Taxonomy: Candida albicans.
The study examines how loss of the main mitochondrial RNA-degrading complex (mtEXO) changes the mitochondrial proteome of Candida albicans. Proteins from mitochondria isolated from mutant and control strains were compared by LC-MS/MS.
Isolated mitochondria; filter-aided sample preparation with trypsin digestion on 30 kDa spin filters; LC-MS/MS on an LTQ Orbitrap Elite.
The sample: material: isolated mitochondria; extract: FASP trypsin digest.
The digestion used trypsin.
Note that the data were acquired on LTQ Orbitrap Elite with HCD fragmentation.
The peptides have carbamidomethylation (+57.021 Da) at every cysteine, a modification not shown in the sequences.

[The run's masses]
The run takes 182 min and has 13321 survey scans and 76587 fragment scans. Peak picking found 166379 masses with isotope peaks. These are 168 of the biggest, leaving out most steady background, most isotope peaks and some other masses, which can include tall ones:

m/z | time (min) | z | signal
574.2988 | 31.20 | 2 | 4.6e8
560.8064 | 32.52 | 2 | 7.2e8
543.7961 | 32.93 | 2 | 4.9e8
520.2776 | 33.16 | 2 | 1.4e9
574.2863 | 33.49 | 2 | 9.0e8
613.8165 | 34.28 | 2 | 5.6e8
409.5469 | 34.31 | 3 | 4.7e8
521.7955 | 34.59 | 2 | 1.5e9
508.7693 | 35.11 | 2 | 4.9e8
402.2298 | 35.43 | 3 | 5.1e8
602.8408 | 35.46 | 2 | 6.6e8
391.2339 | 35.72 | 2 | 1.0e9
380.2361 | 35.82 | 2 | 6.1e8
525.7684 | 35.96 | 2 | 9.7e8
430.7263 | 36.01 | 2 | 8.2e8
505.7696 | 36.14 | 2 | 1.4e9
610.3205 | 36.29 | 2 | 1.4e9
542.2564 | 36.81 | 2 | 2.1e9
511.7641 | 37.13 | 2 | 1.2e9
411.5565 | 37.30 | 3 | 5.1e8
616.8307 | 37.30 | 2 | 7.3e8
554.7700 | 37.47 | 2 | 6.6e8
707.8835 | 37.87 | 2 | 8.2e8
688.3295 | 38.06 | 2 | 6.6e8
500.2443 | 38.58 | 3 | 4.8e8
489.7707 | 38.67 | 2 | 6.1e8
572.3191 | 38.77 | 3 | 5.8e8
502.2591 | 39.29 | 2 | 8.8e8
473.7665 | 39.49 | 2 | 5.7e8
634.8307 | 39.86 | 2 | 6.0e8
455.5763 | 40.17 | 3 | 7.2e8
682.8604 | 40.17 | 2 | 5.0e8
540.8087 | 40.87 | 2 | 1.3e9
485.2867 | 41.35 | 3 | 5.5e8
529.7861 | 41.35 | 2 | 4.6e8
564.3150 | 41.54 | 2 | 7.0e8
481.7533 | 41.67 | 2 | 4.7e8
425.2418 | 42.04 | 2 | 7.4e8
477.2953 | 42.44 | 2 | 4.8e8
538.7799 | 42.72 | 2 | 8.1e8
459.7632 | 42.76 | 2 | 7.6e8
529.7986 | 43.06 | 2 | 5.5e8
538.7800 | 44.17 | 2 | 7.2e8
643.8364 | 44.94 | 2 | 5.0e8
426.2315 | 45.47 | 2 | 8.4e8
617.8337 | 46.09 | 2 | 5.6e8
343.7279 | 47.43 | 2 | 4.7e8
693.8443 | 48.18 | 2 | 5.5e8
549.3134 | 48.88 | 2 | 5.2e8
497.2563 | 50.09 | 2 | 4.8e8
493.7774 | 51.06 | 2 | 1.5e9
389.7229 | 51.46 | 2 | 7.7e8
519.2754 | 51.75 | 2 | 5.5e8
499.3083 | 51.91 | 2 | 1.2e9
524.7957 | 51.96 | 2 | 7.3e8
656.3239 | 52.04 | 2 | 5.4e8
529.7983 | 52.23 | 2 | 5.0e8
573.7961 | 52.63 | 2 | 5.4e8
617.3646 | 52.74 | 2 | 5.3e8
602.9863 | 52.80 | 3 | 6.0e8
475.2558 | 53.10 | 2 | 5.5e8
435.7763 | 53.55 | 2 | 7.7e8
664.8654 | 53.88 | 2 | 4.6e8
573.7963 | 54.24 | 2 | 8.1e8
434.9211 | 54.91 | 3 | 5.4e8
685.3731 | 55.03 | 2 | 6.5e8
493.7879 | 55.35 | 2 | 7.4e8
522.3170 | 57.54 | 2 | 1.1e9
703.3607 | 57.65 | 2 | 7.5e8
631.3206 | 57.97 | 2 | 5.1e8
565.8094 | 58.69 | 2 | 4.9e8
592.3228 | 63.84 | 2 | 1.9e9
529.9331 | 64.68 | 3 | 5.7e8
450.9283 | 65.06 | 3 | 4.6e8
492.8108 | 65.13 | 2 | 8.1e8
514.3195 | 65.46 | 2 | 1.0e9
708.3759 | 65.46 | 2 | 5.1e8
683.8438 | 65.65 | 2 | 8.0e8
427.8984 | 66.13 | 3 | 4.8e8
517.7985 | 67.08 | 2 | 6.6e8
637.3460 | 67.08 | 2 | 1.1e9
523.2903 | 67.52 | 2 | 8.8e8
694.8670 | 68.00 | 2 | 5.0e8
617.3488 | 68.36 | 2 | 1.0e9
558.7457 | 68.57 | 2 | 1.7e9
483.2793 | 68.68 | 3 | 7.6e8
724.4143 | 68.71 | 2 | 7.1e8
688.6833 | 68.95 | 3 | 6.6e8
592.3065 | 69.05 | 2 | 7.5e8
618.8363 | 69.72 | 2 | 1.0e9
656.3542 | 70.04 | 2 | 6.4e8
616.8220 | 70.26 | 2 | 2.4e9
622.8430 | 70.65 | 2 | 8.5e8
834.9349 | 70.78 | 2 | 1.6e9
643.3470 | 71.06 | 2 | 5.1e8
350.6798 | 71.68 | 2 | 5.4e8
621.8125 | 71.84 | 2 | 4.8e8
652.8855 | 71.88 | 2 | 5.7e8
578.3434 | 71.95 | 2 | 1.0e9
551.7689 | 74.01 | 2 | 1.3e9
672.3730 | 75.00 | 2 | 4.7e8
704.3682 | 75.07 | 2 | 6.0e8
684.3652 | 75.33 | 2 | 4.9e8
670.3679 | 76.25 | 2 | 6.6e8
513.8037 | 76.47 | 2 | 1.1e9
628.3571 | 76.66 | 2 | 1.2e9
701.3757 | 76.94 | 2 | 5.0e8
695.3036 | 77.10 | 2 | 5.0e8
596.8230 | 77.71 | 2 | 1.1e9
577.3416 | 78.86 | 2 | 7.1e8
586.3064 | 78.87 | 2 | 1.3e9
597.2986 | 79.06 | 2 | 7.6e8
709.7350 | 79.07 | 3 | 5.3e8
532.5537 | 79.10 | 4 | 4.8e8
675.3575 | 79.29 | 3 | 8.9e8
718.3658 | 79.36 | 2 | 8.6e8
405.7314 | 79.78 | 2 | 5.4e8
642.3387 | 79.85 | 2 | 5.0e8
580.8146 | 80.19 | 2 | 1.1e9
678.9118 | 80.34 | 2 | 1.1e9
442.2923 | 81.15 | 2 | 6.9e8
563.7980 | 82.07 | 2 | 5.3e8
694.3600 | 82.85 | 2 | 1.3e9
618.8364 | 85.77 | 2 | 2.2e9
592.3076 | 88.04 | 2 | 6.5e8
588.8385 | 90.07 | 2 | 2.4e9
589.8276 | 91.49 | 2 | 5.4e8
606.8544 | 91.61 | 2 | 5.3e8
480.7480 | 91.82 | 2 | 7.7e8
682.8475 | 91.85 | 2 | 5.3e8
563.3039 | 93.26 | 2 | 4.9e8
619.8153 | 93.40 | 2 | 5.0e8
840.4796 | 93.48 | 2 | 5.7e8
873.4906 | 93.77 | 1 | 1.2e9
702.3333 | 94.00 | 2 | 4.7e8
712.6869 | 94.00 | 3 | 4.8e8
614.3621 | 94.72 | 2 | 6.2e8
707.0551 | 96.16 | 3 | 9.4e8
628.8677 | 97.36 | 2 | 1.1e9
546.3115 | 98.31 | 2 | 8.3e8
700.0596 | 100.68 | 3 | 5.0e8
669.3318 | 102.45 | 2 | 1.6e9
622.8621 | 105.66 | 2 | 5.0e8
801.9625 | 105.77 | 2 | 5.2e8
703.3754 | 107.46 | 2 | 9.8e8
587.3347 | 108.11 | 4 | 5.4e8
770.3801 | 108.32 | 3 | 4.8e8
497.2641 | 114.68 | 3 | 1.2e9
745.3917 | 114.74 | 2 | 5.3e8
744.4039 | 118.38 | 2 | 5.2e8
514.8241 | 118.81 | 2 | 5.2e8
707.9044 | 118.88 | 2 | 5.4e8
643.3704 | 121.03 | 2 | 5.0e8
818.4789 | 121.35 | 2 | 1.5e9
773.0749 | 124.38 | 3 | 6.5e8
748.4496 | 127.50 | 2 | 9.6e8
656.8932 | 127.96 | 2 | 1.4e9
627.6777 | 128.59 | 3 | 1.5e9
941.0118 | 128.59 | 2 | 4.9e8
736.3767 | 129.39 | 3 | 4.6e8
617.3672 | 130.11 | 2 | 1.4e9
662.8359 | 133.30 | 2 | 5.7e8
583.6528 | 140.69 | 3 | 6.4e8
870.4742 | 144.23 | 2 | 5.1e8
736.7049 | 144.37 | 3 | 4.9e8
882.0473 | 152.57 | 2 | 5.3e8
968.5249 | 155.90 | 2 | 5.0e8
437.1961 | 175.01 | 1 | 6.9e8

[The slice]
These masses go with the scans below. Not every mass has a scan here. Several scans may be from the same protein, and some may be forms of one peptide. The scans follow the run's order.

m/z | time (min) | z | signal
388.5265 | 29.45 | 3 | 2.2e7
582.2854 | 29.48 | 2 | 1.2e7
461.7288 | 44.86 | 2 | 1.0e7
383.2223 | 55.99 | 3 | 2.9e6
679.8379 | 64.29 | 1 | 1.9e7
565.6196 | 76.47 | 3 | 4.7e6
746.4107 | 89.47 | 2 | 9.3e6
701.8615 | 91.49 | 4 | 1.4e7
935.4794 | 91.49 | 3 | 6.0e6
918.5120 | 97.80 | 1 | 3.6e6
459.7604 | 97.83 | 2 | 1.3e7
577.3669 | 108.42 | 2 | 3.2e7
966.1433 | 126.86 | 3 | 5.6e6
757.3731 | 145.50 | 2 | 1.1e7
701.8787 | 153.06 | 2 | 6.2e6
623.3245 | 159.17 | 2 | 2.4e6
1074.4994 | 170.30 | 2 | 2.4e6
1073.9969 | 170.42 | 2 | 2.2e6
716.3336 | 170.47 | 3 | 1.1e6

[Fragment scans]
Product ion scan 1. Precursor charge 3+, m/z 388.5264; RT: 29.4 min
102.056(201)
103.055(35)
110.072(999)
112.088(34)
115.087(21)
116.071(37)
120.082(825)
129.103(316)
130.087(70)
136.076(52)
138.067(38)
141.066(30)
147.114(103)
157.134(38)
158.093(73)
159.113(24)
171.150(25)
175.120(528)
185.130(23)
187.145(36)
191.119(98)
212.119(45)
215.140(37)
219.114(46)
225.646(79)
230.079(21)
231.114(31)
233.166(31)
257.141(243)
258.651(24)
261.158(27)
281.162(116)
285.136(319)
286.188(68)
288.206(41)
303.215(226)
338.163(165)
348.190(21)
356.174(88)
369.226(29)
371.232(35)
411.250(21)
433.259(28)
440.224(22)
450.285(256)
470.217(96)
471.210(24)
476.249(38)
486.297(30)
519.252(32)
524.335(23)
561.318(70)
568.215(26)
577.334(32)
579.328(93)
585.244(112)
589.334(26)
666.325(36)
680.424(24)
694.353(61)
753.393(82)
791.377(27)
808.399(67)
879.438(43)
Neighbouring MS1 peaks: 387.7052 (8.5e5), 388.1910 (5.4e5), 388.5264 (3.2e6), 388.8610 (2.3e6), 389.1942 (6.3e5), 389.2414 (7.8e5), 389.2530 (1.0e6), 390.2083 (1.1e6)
Leading candidate: HFANDEFKR (very strong, 99%)
Source protein: Dolichyl-diphosphooligosaccharide--protein glycosyltransferase subunit WBP1 (WBP1, A0A1D8PF22)
What each peak is:
mz,ion
175.120,y1+ +R
303.215,y2+ +K
450.285,y3+ +F
225.646,y3++
579.328,y4+ +E
694.353,y5+ +D
808.399,y6+ +N
879.438,y7+ +A
440.224,y7++
285.136,b2+ +HF
356.174,b3+ +A
470.217,b4+ +N
585.244,b5+ +D
158.093,y1-NH3+
286.188,y2-NH3+
433.259,y3-NH3+
561.318,y4-H2O+
281.162,y4-H2O++
791.377,y6-NH3+
338.163,b3-H2O+
568.215,b5-NH3+
257.141,a2+
191.119,internal-FA-CO
219.114,internal-FA
230.079,internal-ND
102.056,immonium E
110.072,immonium H
112.088,immonium R-NH3
120.082,immonium F

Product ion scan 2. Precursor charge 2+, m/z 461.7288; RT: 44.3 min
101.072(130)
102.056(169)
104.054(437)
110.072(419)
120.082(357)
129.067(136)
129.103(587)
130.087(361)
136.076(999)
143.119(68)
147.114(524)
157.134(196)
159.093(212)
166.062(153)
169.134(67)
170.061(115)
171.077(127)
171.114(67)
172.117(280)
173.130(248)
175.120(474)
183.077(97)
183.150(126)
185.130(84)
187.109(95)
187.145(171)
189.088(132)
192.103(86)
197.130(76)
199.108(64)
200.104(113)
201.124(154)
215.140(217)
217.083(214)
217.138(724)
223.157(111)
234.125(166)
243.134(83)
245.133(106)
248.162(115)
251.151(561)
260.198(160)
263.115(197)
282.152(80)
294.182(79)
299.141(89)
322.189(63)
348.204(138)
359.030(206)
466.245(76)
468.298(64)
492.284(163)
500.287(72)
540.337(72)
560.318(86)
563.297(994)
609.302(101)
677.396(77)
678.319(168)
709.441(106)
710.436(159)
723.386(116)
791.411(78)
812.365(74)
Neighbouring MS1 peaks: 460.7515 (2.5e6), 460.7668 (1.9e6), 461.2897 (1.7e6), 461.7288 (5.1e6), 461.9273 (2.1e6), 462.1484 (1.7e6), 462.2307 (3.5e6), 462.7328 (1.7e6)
Leading candidate: MLDPYQR (very strong, 99%)
Source protein: Dolichyl-diphosphooligosaccharide--protein glycosyltransferase subunit WBP1 (WBP1, A0A1D8PF22)
What each peak is:
mz,ion
175.120,y1+ +R
466.245,y3+ +YQ
563.297,y4+ +P
282.152,y4++
678.319,y5+ +D
791.411,y6+ +L
245.133,b2+ +ML
217.138,a2+
101.072,immonium Q
104.054,immonium M
136.076,immonium Y

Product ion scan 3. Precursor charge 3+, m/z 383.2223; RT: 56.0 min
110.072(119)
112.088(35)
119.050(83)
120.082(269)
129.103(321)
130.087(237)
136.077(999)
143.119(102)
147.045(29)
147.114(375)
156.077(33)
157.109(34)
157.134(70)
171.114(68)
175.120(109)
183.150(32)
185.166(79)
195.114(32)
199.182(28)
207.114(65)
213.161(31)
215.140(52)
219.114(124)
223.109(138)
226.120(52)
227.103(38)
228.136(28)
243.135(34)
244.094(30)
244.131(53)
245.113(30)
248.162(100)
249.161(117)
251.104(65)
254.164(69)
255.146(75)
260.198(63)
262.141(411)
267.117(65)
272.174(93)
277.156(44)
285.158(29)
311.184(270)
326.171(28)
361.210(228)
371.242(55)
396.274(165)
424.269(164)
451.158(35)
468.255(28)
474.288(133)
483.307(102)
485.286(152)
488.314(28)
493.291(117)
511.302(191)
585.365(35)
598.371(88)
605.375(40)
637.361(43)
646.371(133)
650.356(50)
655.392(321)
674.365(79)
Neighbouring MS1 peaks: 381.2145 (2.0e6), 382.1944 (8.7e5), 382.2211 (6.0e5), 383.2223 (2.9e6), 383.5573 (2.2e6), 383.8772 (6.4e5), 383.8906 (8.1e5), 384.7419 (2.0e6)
Leading candidate: RPGLSYLVDK (very strong, 99%)
Source protein: Dolichyl-diphosphooligosaccharide--protein glycosyltransferase subunit WBP1 (WBP1, A0A1D8PF22)
What each peak is:
mz,ion
147.114,y1+ +K
262.141,y2+ +D
361.210,y3+ +V
637.361,y5+ +YL
254.164,b2+ +RP
311.184,b3+ +G
424.269,b4+ +L
511.302,b5+ +S
674.365,b6+ +Y
129.103,y1-H2O+
130.087,y1-NH3+
244.131,y2-H2O+
245.113,y2-NH3+
493.291,b5-H2O+
396.274,a4+
483.307,a5+
646.371,a6+
143.119,internal-GL-CO
171.114,internal-GL
185.166,internal-LV-CO
213.161,internal-LV
223.109,internal-SY-CO
249.161,internal-YL-CO
251.104,internal-SY
277.156,internal-YL
112.088,immonium R-NH3
136.077,immonium Y

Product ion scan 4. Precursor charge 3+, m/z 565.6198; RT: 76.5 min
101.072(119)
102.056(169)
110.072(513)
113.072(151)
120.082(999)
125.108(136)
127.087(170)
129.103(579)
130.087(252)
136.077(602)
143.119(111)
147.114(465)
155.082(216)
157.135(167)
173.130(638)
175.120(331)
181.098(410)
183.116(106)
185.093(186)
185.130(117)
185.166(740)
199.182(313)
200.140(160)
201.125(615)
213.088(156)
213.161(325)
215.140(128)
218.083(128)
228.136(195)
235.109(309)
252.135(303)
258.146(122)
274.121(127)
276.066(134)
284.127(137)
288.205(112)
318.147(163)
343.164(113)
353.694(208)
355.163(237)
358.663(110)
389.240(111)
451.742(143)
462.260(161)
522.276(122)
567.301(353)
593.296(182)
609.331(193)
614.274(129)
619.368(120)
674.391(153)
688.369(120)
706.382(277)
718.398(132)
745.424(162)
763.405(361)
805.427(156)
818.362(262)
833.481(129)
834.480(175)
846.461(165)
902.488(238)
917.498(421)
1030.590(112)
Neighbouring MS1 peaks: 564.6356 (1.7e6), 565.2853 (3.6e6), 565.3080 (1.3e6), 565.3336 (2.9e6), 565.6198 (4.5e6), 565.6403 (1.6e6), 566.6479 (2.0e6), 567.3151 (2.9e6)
Leading candidate: YGHAANFGLGPGYLEK as its M+1 isotope (strong, 90%)
Source protein: Metalloendopeptidase (PRD1, Q5A2A7)
What each peak is:
mz,ion
147.114,y1+ +K
389.240,y3+ +LE
609.331,y5+ +GY
706.382,y6+ +P
353.694,y6++
763.405,y7+ +G
614.274,b6+
818.362,b8+ +FG
129.103,y1-H2O+
130.087,y1-NH3+
258.146,y2-H2O+
688.369,y6-H2O+
228.136,internal-GLG
318.147,internal-PGY
102.056,immonium E
110.072,immonium H
120.082,immonium F
136.077,immonium Y

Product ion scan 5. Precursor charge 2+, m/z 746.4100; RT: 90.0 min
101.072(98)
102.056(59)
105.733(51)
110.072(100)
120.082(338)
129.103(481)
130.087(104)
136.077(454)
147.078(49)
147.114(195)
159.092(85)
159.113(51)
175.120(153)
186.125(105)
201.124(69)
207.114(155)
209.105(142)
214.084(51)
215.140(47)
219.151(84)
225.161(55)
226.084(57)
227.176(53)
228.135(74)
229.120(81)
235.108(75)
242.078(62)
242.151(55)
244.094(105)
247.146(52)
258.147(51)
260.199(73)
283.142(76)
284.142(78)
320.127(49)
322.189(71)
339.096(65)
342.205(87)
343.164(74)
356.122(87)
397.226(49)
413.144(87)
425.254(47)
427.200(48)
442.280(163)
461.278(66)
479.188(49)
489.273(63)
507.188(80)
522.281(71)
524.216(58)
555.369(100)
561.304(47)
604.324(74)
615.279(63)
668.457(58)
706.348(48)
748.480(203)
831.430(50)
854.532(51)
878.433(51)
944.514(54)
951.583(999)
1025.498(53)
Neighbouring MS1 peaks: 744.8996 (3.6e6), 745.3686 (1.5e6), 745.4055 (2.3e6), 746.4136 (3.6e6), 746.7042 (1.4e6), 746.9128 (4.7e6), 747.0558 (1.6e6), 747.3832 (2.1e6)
Leading candidate: unidentified

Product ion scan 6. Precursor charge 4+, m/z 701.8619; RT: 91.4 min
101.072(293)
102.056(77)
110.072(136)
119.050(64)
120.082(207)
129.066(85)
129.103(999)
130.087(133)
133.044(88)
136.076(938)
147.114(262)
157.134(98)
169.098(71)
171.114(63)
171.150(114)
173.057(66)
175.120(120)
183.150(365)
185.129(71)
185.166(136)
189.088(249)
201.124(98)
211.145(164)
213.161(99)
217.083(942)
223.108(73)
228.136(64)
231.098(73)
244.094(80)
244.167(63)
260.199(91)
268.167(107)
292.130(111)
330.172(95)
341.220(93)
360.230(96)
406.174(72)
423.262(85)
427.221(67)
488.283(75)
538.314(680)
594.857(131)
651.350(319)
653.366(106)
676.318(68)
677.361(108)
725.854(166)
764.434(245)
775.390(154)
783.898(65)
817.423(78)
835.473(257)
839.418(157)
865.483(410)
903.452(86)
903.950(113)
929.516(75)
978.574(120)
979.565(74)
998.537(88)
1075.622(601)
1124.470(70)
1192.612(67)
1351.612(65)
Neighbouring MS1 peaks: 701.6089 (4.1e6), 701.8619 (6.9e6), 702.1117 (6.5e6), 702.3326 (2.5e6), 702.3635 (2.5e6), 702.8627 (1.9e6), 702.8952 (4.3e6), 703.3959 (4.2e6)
Leading candidate: VVKPDSASVWHEDVQQYAIYQNVK as its M+1 isotope (strong, 90%)
Source protein: Metalloendopeptidase (PRD1, Q5A2A7)
What each peak is:
mz,ion
147.114,y1+ +K
360.230,y3+ +NV
488.283,y4+ +Q
651.350,y5+ +Y
764.434,y6+ +I
835.473,y7+ +A
998.537,y8+ +Y
677.361,y11++ +VQQ
725.854,b13++
775.390,b14++ +V
839.418,b15++ +Q
903.452,b16++ +Q
129.103,y1-H2O+
130.087,y1-NH3+
865.483,b9-H2O+
171.150,a2+
406.174,internal-YQN
101.072,immonium Q
102.056,immonium E
110.072,immonium H
136.076,immonium Y
903.950,b16++ isotope

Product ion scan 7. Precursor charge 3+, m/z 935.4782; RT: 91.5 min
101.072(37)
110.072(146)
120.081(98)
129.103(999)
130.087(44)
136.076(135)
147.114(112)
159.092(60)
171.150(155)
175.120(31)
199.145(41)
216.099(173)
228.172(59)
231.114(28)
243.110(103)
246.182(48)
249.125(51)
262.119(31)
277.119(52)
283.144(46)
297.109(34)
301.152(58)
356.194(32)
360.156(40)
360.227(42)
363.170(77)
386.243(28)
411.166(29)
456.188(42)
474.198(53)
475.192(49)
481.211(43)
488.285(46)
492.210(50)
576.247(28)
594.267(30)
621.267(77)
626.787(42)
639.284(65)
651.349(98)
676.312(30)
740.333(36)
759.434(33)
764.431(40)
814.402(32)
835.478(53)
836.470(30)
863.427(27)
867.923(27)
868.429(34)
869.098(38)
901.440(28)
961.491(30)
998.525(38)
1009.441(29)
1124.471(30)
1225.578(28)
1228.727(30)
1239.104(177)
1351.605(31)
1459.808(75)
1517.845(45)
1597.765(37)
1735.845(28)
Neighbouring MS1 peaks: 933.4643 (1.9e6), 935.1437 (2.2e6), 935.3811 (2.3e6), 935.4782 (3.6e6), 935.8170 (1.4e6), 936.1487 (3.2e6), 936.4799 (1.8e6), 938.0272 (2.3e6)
Leading candidate: VVKPDSASVWHEDVQQYAIYQNVK as its M+1 isotope (very strong, 98%)
Source protein: Metalloendopeptidase (PRD1, Q5A2A7)
What each peak is:
mz,ion
147.114,y1+ +K
246.182,y2+ +V
360.227,y3+ +N
488.285,y4+ +Q
651.349,y5+ +Y
764.431,y6+ +I
835.478,y7+ +A
998.525,y8+ +Y
1597.765,y13+
867.923,y14++ +H
1239.104,y21++
869.098,y22+++ +K
199.145,b2+ +VV
129.103,y1-H2O+
130.087,y1-NH3+
228.172,y2-H2O+
171.150,a2+
356.194,internal-VQQ
363.170,internal-QYA
101.072,immonium Q
110.072,immonium H
136.076,immonium Y
159.092,immonium W
868.429,y14++ isotope

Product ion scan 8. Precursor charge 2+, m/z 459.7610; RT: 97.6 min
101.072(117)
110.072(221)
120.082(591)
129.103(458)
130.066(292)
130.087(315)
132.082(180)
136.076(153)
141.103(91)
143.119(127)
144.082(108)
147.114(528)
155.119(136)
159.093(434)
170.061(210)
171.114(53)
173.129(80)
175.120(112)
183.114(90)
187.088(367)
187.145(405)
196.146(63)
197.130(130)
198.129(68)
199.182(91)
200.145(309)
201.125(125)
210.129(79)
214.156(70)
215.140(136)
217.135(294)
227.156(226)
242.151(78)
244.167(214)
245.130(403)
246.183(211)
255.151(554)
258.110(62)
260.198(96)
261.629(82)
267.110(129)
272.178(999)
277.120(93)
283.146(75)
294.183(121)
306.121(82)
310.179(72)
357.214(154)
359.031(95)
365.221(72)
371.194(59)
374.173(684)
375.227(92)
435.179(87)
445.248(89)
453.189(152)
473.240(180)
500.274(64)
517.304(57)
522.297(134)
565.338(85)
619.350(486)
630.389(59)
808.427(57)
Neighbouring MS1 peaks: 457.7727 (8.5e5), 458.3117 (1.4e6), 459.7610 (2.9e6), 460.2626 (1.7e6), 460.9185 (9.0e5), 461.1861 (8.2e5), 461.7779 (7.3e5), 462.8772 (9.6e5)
Leading candidate: WIPFEVK (very strong, 99%)
Source protein: Dolichyl-diphosphooligosaccharide--protein glycosyltransferase subunit WBP1 (WBP1, A0A1D8PF22)
What each peak is:
mz,ion
147.114,y1+ +K
246.183,y2+ +V
375.227,y3+ +E
522.297,y4+ +F
619.350,y5+ +P
310.179,y5++
129.103,y1-H2O+
130.087,y1-NH3+
357.214,y3-H2O+
272.178,a2+
374.173,internal-PFE
473.240,internal-PFEV
120.082,immonium F
159.093,immonium W

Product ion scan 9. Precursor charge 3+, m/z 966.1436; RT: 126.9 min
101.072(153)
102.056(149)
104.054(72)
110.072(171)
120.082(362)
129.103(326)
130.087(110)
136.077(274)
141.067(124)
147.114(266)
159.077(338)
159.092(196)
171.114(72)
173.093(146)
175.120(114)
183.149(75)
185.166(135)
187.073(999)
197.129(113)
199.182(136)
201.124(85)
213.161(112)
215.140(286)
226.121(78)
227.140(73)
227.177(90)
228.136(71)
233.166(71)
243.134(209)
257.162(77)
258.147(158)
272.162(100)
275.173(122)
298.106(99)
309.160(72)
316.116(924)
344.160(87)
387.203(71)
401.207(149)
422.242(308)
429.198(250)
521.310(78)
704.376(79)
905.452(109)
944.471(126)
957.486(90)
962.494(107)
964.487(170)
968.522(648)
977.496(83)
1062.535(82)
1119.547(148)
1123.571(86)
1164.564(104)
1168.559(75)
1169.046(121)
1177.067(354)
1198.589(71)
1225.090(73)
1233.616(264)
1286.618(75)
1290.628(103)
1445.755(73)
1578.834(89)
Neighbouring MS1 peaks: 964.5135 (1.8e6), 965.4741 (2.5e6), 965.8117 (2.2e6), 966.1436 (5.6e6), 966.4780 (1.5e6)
Leading candidate: GEEIIDNNSIEQWSRPDVYQVFQK as its M+2 isotope (very strong, 99%)
Source protein: Metalloendopeptidase (PRD1, Q5A2A7)
What each peak is:
mz,ion
147.114,y1+ +K
275.173,y2+ +Q
422.242,y3+ +F
521.310,y4+ +V
1123.571,y9+
905.452,y14++
1062.535,y17++ +NSI
1119.547,y18++ +N
1177.067,y19++ +D
1233.616,y20++ +I
187.073,b2+ +GE
316.116,b3+ +E
429.198,b4+ +I
129.103,y1-H2O+
130.087,y1-NH3+
257.162,y2-H2O+
258.147,y2-NH3+
1168.559,y19-NH3++
1225.090,y20-NH3++
298.106,b3-H2O+
159.077,a2+
401.207,a4+
199.182,internal-II-CO
201.124,internal-SI
215.140,internal-EI-CO
227.177,internal-II
228.136,internal-QV
243.134,internal-EI
101.072,immonium Q
102.056,immonium E
120.082,immonium F
136.077,immonium Y
159.092,immonium W

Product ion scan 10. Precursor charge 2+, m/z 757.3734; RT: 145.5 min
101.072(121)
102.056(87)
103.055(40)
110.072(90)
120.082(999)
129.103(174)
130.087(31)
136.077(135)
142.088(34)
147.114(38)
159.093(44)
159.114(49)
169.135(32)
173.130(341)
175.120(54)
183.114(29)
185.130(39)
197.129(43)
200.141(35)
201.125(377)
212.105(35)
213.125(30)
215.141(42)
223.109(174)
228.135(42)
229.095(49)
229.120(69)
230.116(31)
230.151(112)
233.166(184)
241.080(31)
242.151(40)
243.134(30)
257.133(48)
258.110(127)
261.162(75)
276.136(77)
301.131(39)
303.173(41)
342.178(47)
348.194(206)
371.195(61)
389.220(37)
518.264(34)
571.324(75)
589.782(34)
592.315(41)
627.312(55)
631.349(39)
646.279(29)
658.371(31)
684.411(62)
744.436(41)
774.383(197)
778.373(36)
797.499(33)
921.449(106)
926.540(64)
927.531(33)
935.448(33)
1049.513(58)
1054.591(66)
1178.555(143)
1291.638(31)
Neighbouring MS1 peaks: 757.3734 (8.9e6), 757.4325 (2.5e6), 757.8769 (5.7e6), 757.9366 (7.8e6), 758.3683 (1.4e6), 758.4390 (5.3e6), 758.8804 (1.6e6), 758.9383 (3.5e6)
Leading candidate: KPNSEAFFQEIFG (very strong, 99%)
Source protein: Metalloendopeptidase (PRD1, Q5A2A7)
What each peak is:
mz,ion
223.109,y2+ +FG
627.312,b6+
774.383,b7+ +F
921.449,b8+ +F
1049.513,b9+ +Q
1178.555,b10+ +E
589.782,b10++
1291.638,b11+ +I
371.195,internal-QEI
518.264,internal-FQEI
101.072,immonium Q
102.056,immonium E
120.082,immonium F

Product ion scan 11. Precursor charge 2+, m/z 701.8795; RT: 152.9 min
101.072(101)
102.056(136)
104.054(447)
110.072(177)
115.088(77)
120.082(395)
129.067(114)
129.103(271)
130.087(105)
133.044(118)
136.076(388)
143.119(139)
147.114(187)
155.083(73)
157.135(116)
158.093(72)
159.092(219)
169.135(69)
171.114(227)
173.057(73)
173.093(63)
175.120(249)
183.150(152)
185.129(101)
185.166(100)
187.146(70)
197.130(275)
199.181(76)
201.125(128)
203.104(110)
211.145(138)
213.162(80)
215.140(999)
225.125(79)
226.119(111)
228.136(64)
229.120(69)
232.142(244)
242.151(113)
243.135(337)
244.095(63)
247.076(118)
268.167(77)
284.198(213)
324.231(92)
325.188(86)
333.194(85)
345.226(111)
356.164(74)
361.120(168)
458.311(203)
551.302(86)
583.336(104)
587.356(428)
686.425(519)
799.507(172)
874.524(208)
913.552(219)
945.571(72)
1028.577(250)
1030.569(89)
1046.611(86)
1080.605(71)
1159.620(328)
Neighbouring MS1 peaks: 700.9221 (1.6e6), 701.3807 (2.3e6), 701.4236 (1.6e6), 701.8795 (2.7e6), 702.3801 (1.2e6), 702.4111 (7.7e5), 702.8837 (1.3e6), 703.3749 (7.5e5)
Leading candidate: EIMDNLVELLGR as its M+1 isotope (very strong, 99%)
Source protein: Metalloendopeptidase (PRD1, Q5A2A7)
What each peak is:
mz,ion
175.120,y1+ +R
232.142,y2+ +G
345.226,y3+ +L
458.311,y4+ +L
587.356,y5+ +E
686.425,y6+ +V
799.507,y7+ +L
913.552,y8+ +N
1028.577,y9+ +D
1159.620,y10+ +M
243.135,b2+ +EI
158.093,y1-NH3+
225.125,b2-H2O+
356.164,b3-H2O+
102.056,a1+
215.140,a2+
143.119,internal-LG-CO
171.114,internal-LG
185.166,internal-LV-CO
201.125,internal-VE-CO
213.162,internal-LV
228.136,internal-NL
229.120,internal-VE
247.076,internal-MD
284.198,internal-LLG
361.120,internal-MDN
104.054,immonium M

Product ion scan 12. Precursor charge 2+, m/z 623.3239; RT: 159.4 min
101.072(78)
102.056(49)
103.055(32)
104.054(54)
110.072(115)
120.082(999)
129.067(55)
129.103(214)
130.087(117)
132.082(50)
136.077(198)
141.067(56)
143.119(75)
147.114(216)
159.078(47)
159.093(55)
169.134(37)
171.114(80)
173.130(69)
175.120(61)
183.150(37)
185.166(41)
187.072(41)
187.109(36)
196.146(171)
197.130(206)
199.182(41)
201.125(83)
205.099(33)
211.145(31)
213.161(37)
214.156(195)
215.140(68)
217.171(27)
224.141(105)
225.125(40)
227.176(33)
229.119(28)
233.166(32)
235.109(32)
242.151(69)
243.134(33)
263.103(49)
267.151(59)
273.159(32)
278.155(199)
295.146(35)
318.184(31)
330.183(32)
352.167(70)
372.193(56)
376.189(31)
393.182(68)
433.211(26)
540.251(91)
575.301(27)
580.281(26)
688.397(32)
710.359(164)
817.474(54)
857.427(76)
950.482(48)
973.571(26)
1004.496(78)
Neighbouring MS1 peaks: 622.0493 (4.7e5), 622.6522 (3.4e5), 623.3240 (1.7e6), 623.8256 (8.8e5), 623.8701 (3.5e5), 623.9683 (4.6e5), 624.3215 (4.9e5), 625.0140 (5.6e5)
Leading candidate: QLFFGIFDMK (very strong, 99%)
Source protein: Metalloendopeptidase (PRD1, Q5A2A7)
What each peak is:
mz,ion
147.114,y1+ +K
278.155,y2+ +M
393.182,y3+ +D
540.251,y4+ +F
710.359,y6+ +GI
857.427,y7+ +F
1004.496,y8+ +F
242.151,b2+ +QL
129.103,y1-H2O+
130.087,y1-NH3+
224.141,b2-H2O+
225.125,b2-NH3+
372.193,b3-NH3+
575.301,b5-H2O+
950.482,b8-H2O+
101.072,a1+
214.156,a2+
143.119,internal-GI-CO
171.114,internal-GI
205.099,internal-FG
235.109,internal-FD-CO
263.103,internal-FD
267.151,internal-FF-CO
295.146,internal-FF
318.184,internal-FGI
352.167,internal-FFG
376.189,internal-IFD
433.211,internal-GIFD
104.054,immonium M
120.082,immonium F

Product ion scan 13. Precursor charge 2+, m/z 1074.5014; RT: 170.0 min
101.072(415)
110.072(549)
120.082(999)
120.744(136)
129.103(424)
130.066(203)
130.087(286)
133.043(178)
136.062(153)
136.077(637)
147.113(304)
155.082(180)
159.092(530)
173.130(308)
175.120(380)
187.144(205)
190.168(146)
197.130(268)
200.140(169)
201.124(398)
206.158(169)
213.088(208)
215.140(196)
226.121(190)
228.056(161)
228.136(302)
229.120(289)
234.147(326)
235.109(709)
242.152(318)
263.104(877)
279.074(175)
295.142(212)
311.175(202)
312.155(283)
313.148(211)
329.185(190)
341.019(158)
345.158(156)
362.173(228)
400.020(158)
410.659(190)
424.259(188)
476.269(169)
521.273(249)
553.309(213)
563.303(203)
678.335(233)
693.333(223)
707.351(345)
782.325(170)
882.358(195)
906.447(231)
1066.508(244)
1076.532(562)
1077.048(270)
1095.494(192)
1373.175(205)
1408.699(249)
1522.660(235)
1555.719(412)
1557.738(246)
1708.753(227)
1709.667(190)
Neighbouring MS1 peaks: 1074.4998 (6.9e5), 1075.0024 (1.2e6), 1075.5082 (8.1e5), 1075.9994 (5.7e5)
Leading candidate: DFVETPSQMLEYWTWSK as its M+1 isotope (moderate, 75%)
Source protein: Metalloendopeptidase (PRD1, Q5A2A7), if the peptide is right
What each peak is:
mz,ion
147.113,y1+ +K
234.147,y2+ +S
521.273,y4+ +TW
707.351,y5+ +W
1555.719,y12+
263.104,b2+ +DF
362.173,b3+ +V
129.103,y1-H2O+
130.087,y1-NH3+
235.109,a2+
101.072,immonium Q
120.082,immonium F
136.077,immonium Y
159.092,immonium W

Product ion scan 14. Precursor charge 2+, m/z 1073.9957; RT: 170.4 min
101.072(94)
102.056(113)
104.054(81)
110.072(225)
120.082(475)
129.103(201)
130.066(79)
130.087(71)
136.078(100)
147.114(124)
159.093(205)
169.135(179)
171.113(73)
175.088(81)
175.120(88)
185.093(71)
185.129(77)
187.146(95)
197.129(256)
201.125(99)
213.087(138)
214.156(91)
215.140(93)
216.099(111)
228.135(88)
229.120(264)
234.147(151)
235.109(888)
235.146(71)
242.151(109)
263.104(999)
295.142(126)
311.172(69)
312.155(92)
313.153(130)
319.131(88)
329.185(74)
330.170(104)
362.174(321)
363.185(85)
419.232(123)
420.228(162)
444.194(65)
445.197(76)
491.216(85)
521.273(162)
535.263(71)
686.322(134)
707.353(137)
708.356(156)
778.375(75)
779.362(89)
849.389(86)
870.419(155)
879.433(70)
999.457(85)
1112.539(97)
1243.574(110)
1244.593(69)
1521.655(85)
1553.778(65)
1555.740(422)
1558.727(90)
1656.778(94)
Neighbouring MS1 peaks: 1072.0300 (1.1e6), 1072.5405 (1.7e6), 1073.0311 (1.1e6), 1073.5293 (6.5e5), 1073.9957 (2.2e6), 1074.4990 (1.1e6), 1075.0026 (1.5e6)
Leading candidate: DFVETPSQMLEYWTWSK (very strong, 99%)
Source protein: Metalloendopeptidase (PRD1, Q5A2A7)
What each peak is:
mz,ion
147.114,y1+ +K
234.147,y2+ +S
420.228,y3+ +W
521.273,y4+ +T
707.353,y5+ +W
870.419,y6+ +Y
999.457,y7+ +E
1112.539,y8+ +L
1243.574,y9+ +M
686.322,y10++ +Q
1555.740,y12+ +PS
778.375,y12++
1656.778,y13+ +T
263.104,b2+ +DF
362.174,b3+ +V
491.216,b4+ +E
129.103,y1-H2O+
130.087,y1-NH3+
235.109,a2+
185.093,internal-PS
201.125,internal-VE-CO
216.099,internal-SQ
229.120,internal-VE
295.142,internal-PSQ-H2O
312.155,internal-VET-H2O
313.153,internal-PSQ
330.170,internal-VET
444.194,internal-PSQM
101.072,immonium Q
102.056,immonium E
104.054,immonium M
120.082,immonium F
136.078,immonium Y
159.093,immonium W

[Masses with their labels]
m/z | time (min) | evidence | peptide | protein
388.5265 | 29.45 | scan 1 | HFANDEFKR | WBP1
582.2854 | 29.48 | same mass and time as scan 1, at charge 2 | HFANDEFKR | WBP1
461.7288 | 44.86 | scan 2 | MLDPYQR | WBP1
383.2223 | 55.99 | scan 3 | RPGLSYLVDK | WBP1
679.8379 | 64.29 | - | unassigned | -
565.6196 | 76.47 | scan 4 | YGHAANFGLGPGYLEK as its M+1 isotope | PRD1
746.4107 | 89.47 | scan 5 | unassigned | -
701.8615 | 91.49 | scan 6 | VVKPDSASVWHEDVQQYAIYQNVK as its M+1 isotope | PRD1
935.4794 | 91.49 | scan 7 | VVKPDSASVWHEDVQQYAIYQNVK as its M+1 isotope | PRD1
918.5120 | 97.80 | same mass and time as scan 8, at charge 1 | WIPFEVK | WBP1
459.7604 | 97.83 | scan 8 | WIPFEVK | WBP1
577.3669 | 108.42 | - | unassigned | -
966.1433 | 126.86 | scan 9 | GEEIIDNNSIEQWSRPDVYQVFQK as its M+2 isotope | PRD1
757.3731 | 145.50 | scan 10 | KPNSEAFFQEIFG | PRD1
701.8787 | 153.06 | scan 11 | EIMDNLVELLGR as its M+1 isotope | PRD1
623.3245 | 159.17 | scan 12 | QLFFGIFDMK | PRD1
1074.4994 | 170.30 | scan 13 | DFVETPSQMLEYWTWSK as its M+1 isotope (uncertain) | PRD1, if the peptide is right
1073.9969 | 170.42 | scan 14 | DFVETPSQMLEYWTWSK | PRD1
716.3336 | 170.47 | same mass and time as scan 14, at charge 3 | DFVETPSQMLEYWTWSK | PRD1

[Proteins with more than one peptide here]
- Scans 1, 2, 3 and 8: 4 peptides of Dolichyl-diphosphooligosaccharide--protein glycosyltransferase subunit WBP1 (WBP1, A0A1D8PF22). These scans cover residues 304-310, 322-328, 372-381 and 388-396 of its 437 residues.
- Scans 4, 6, 7, 9, 10, 11, 12 and 14: 7 peptides of Metalloendopeptidase (PRD1, Q5A2A7). These scans cover residues 112-135, 394-417, 440-455, 518-534, 573-582 and 678-702 of its 702 residues. Scan 13 may belong here too.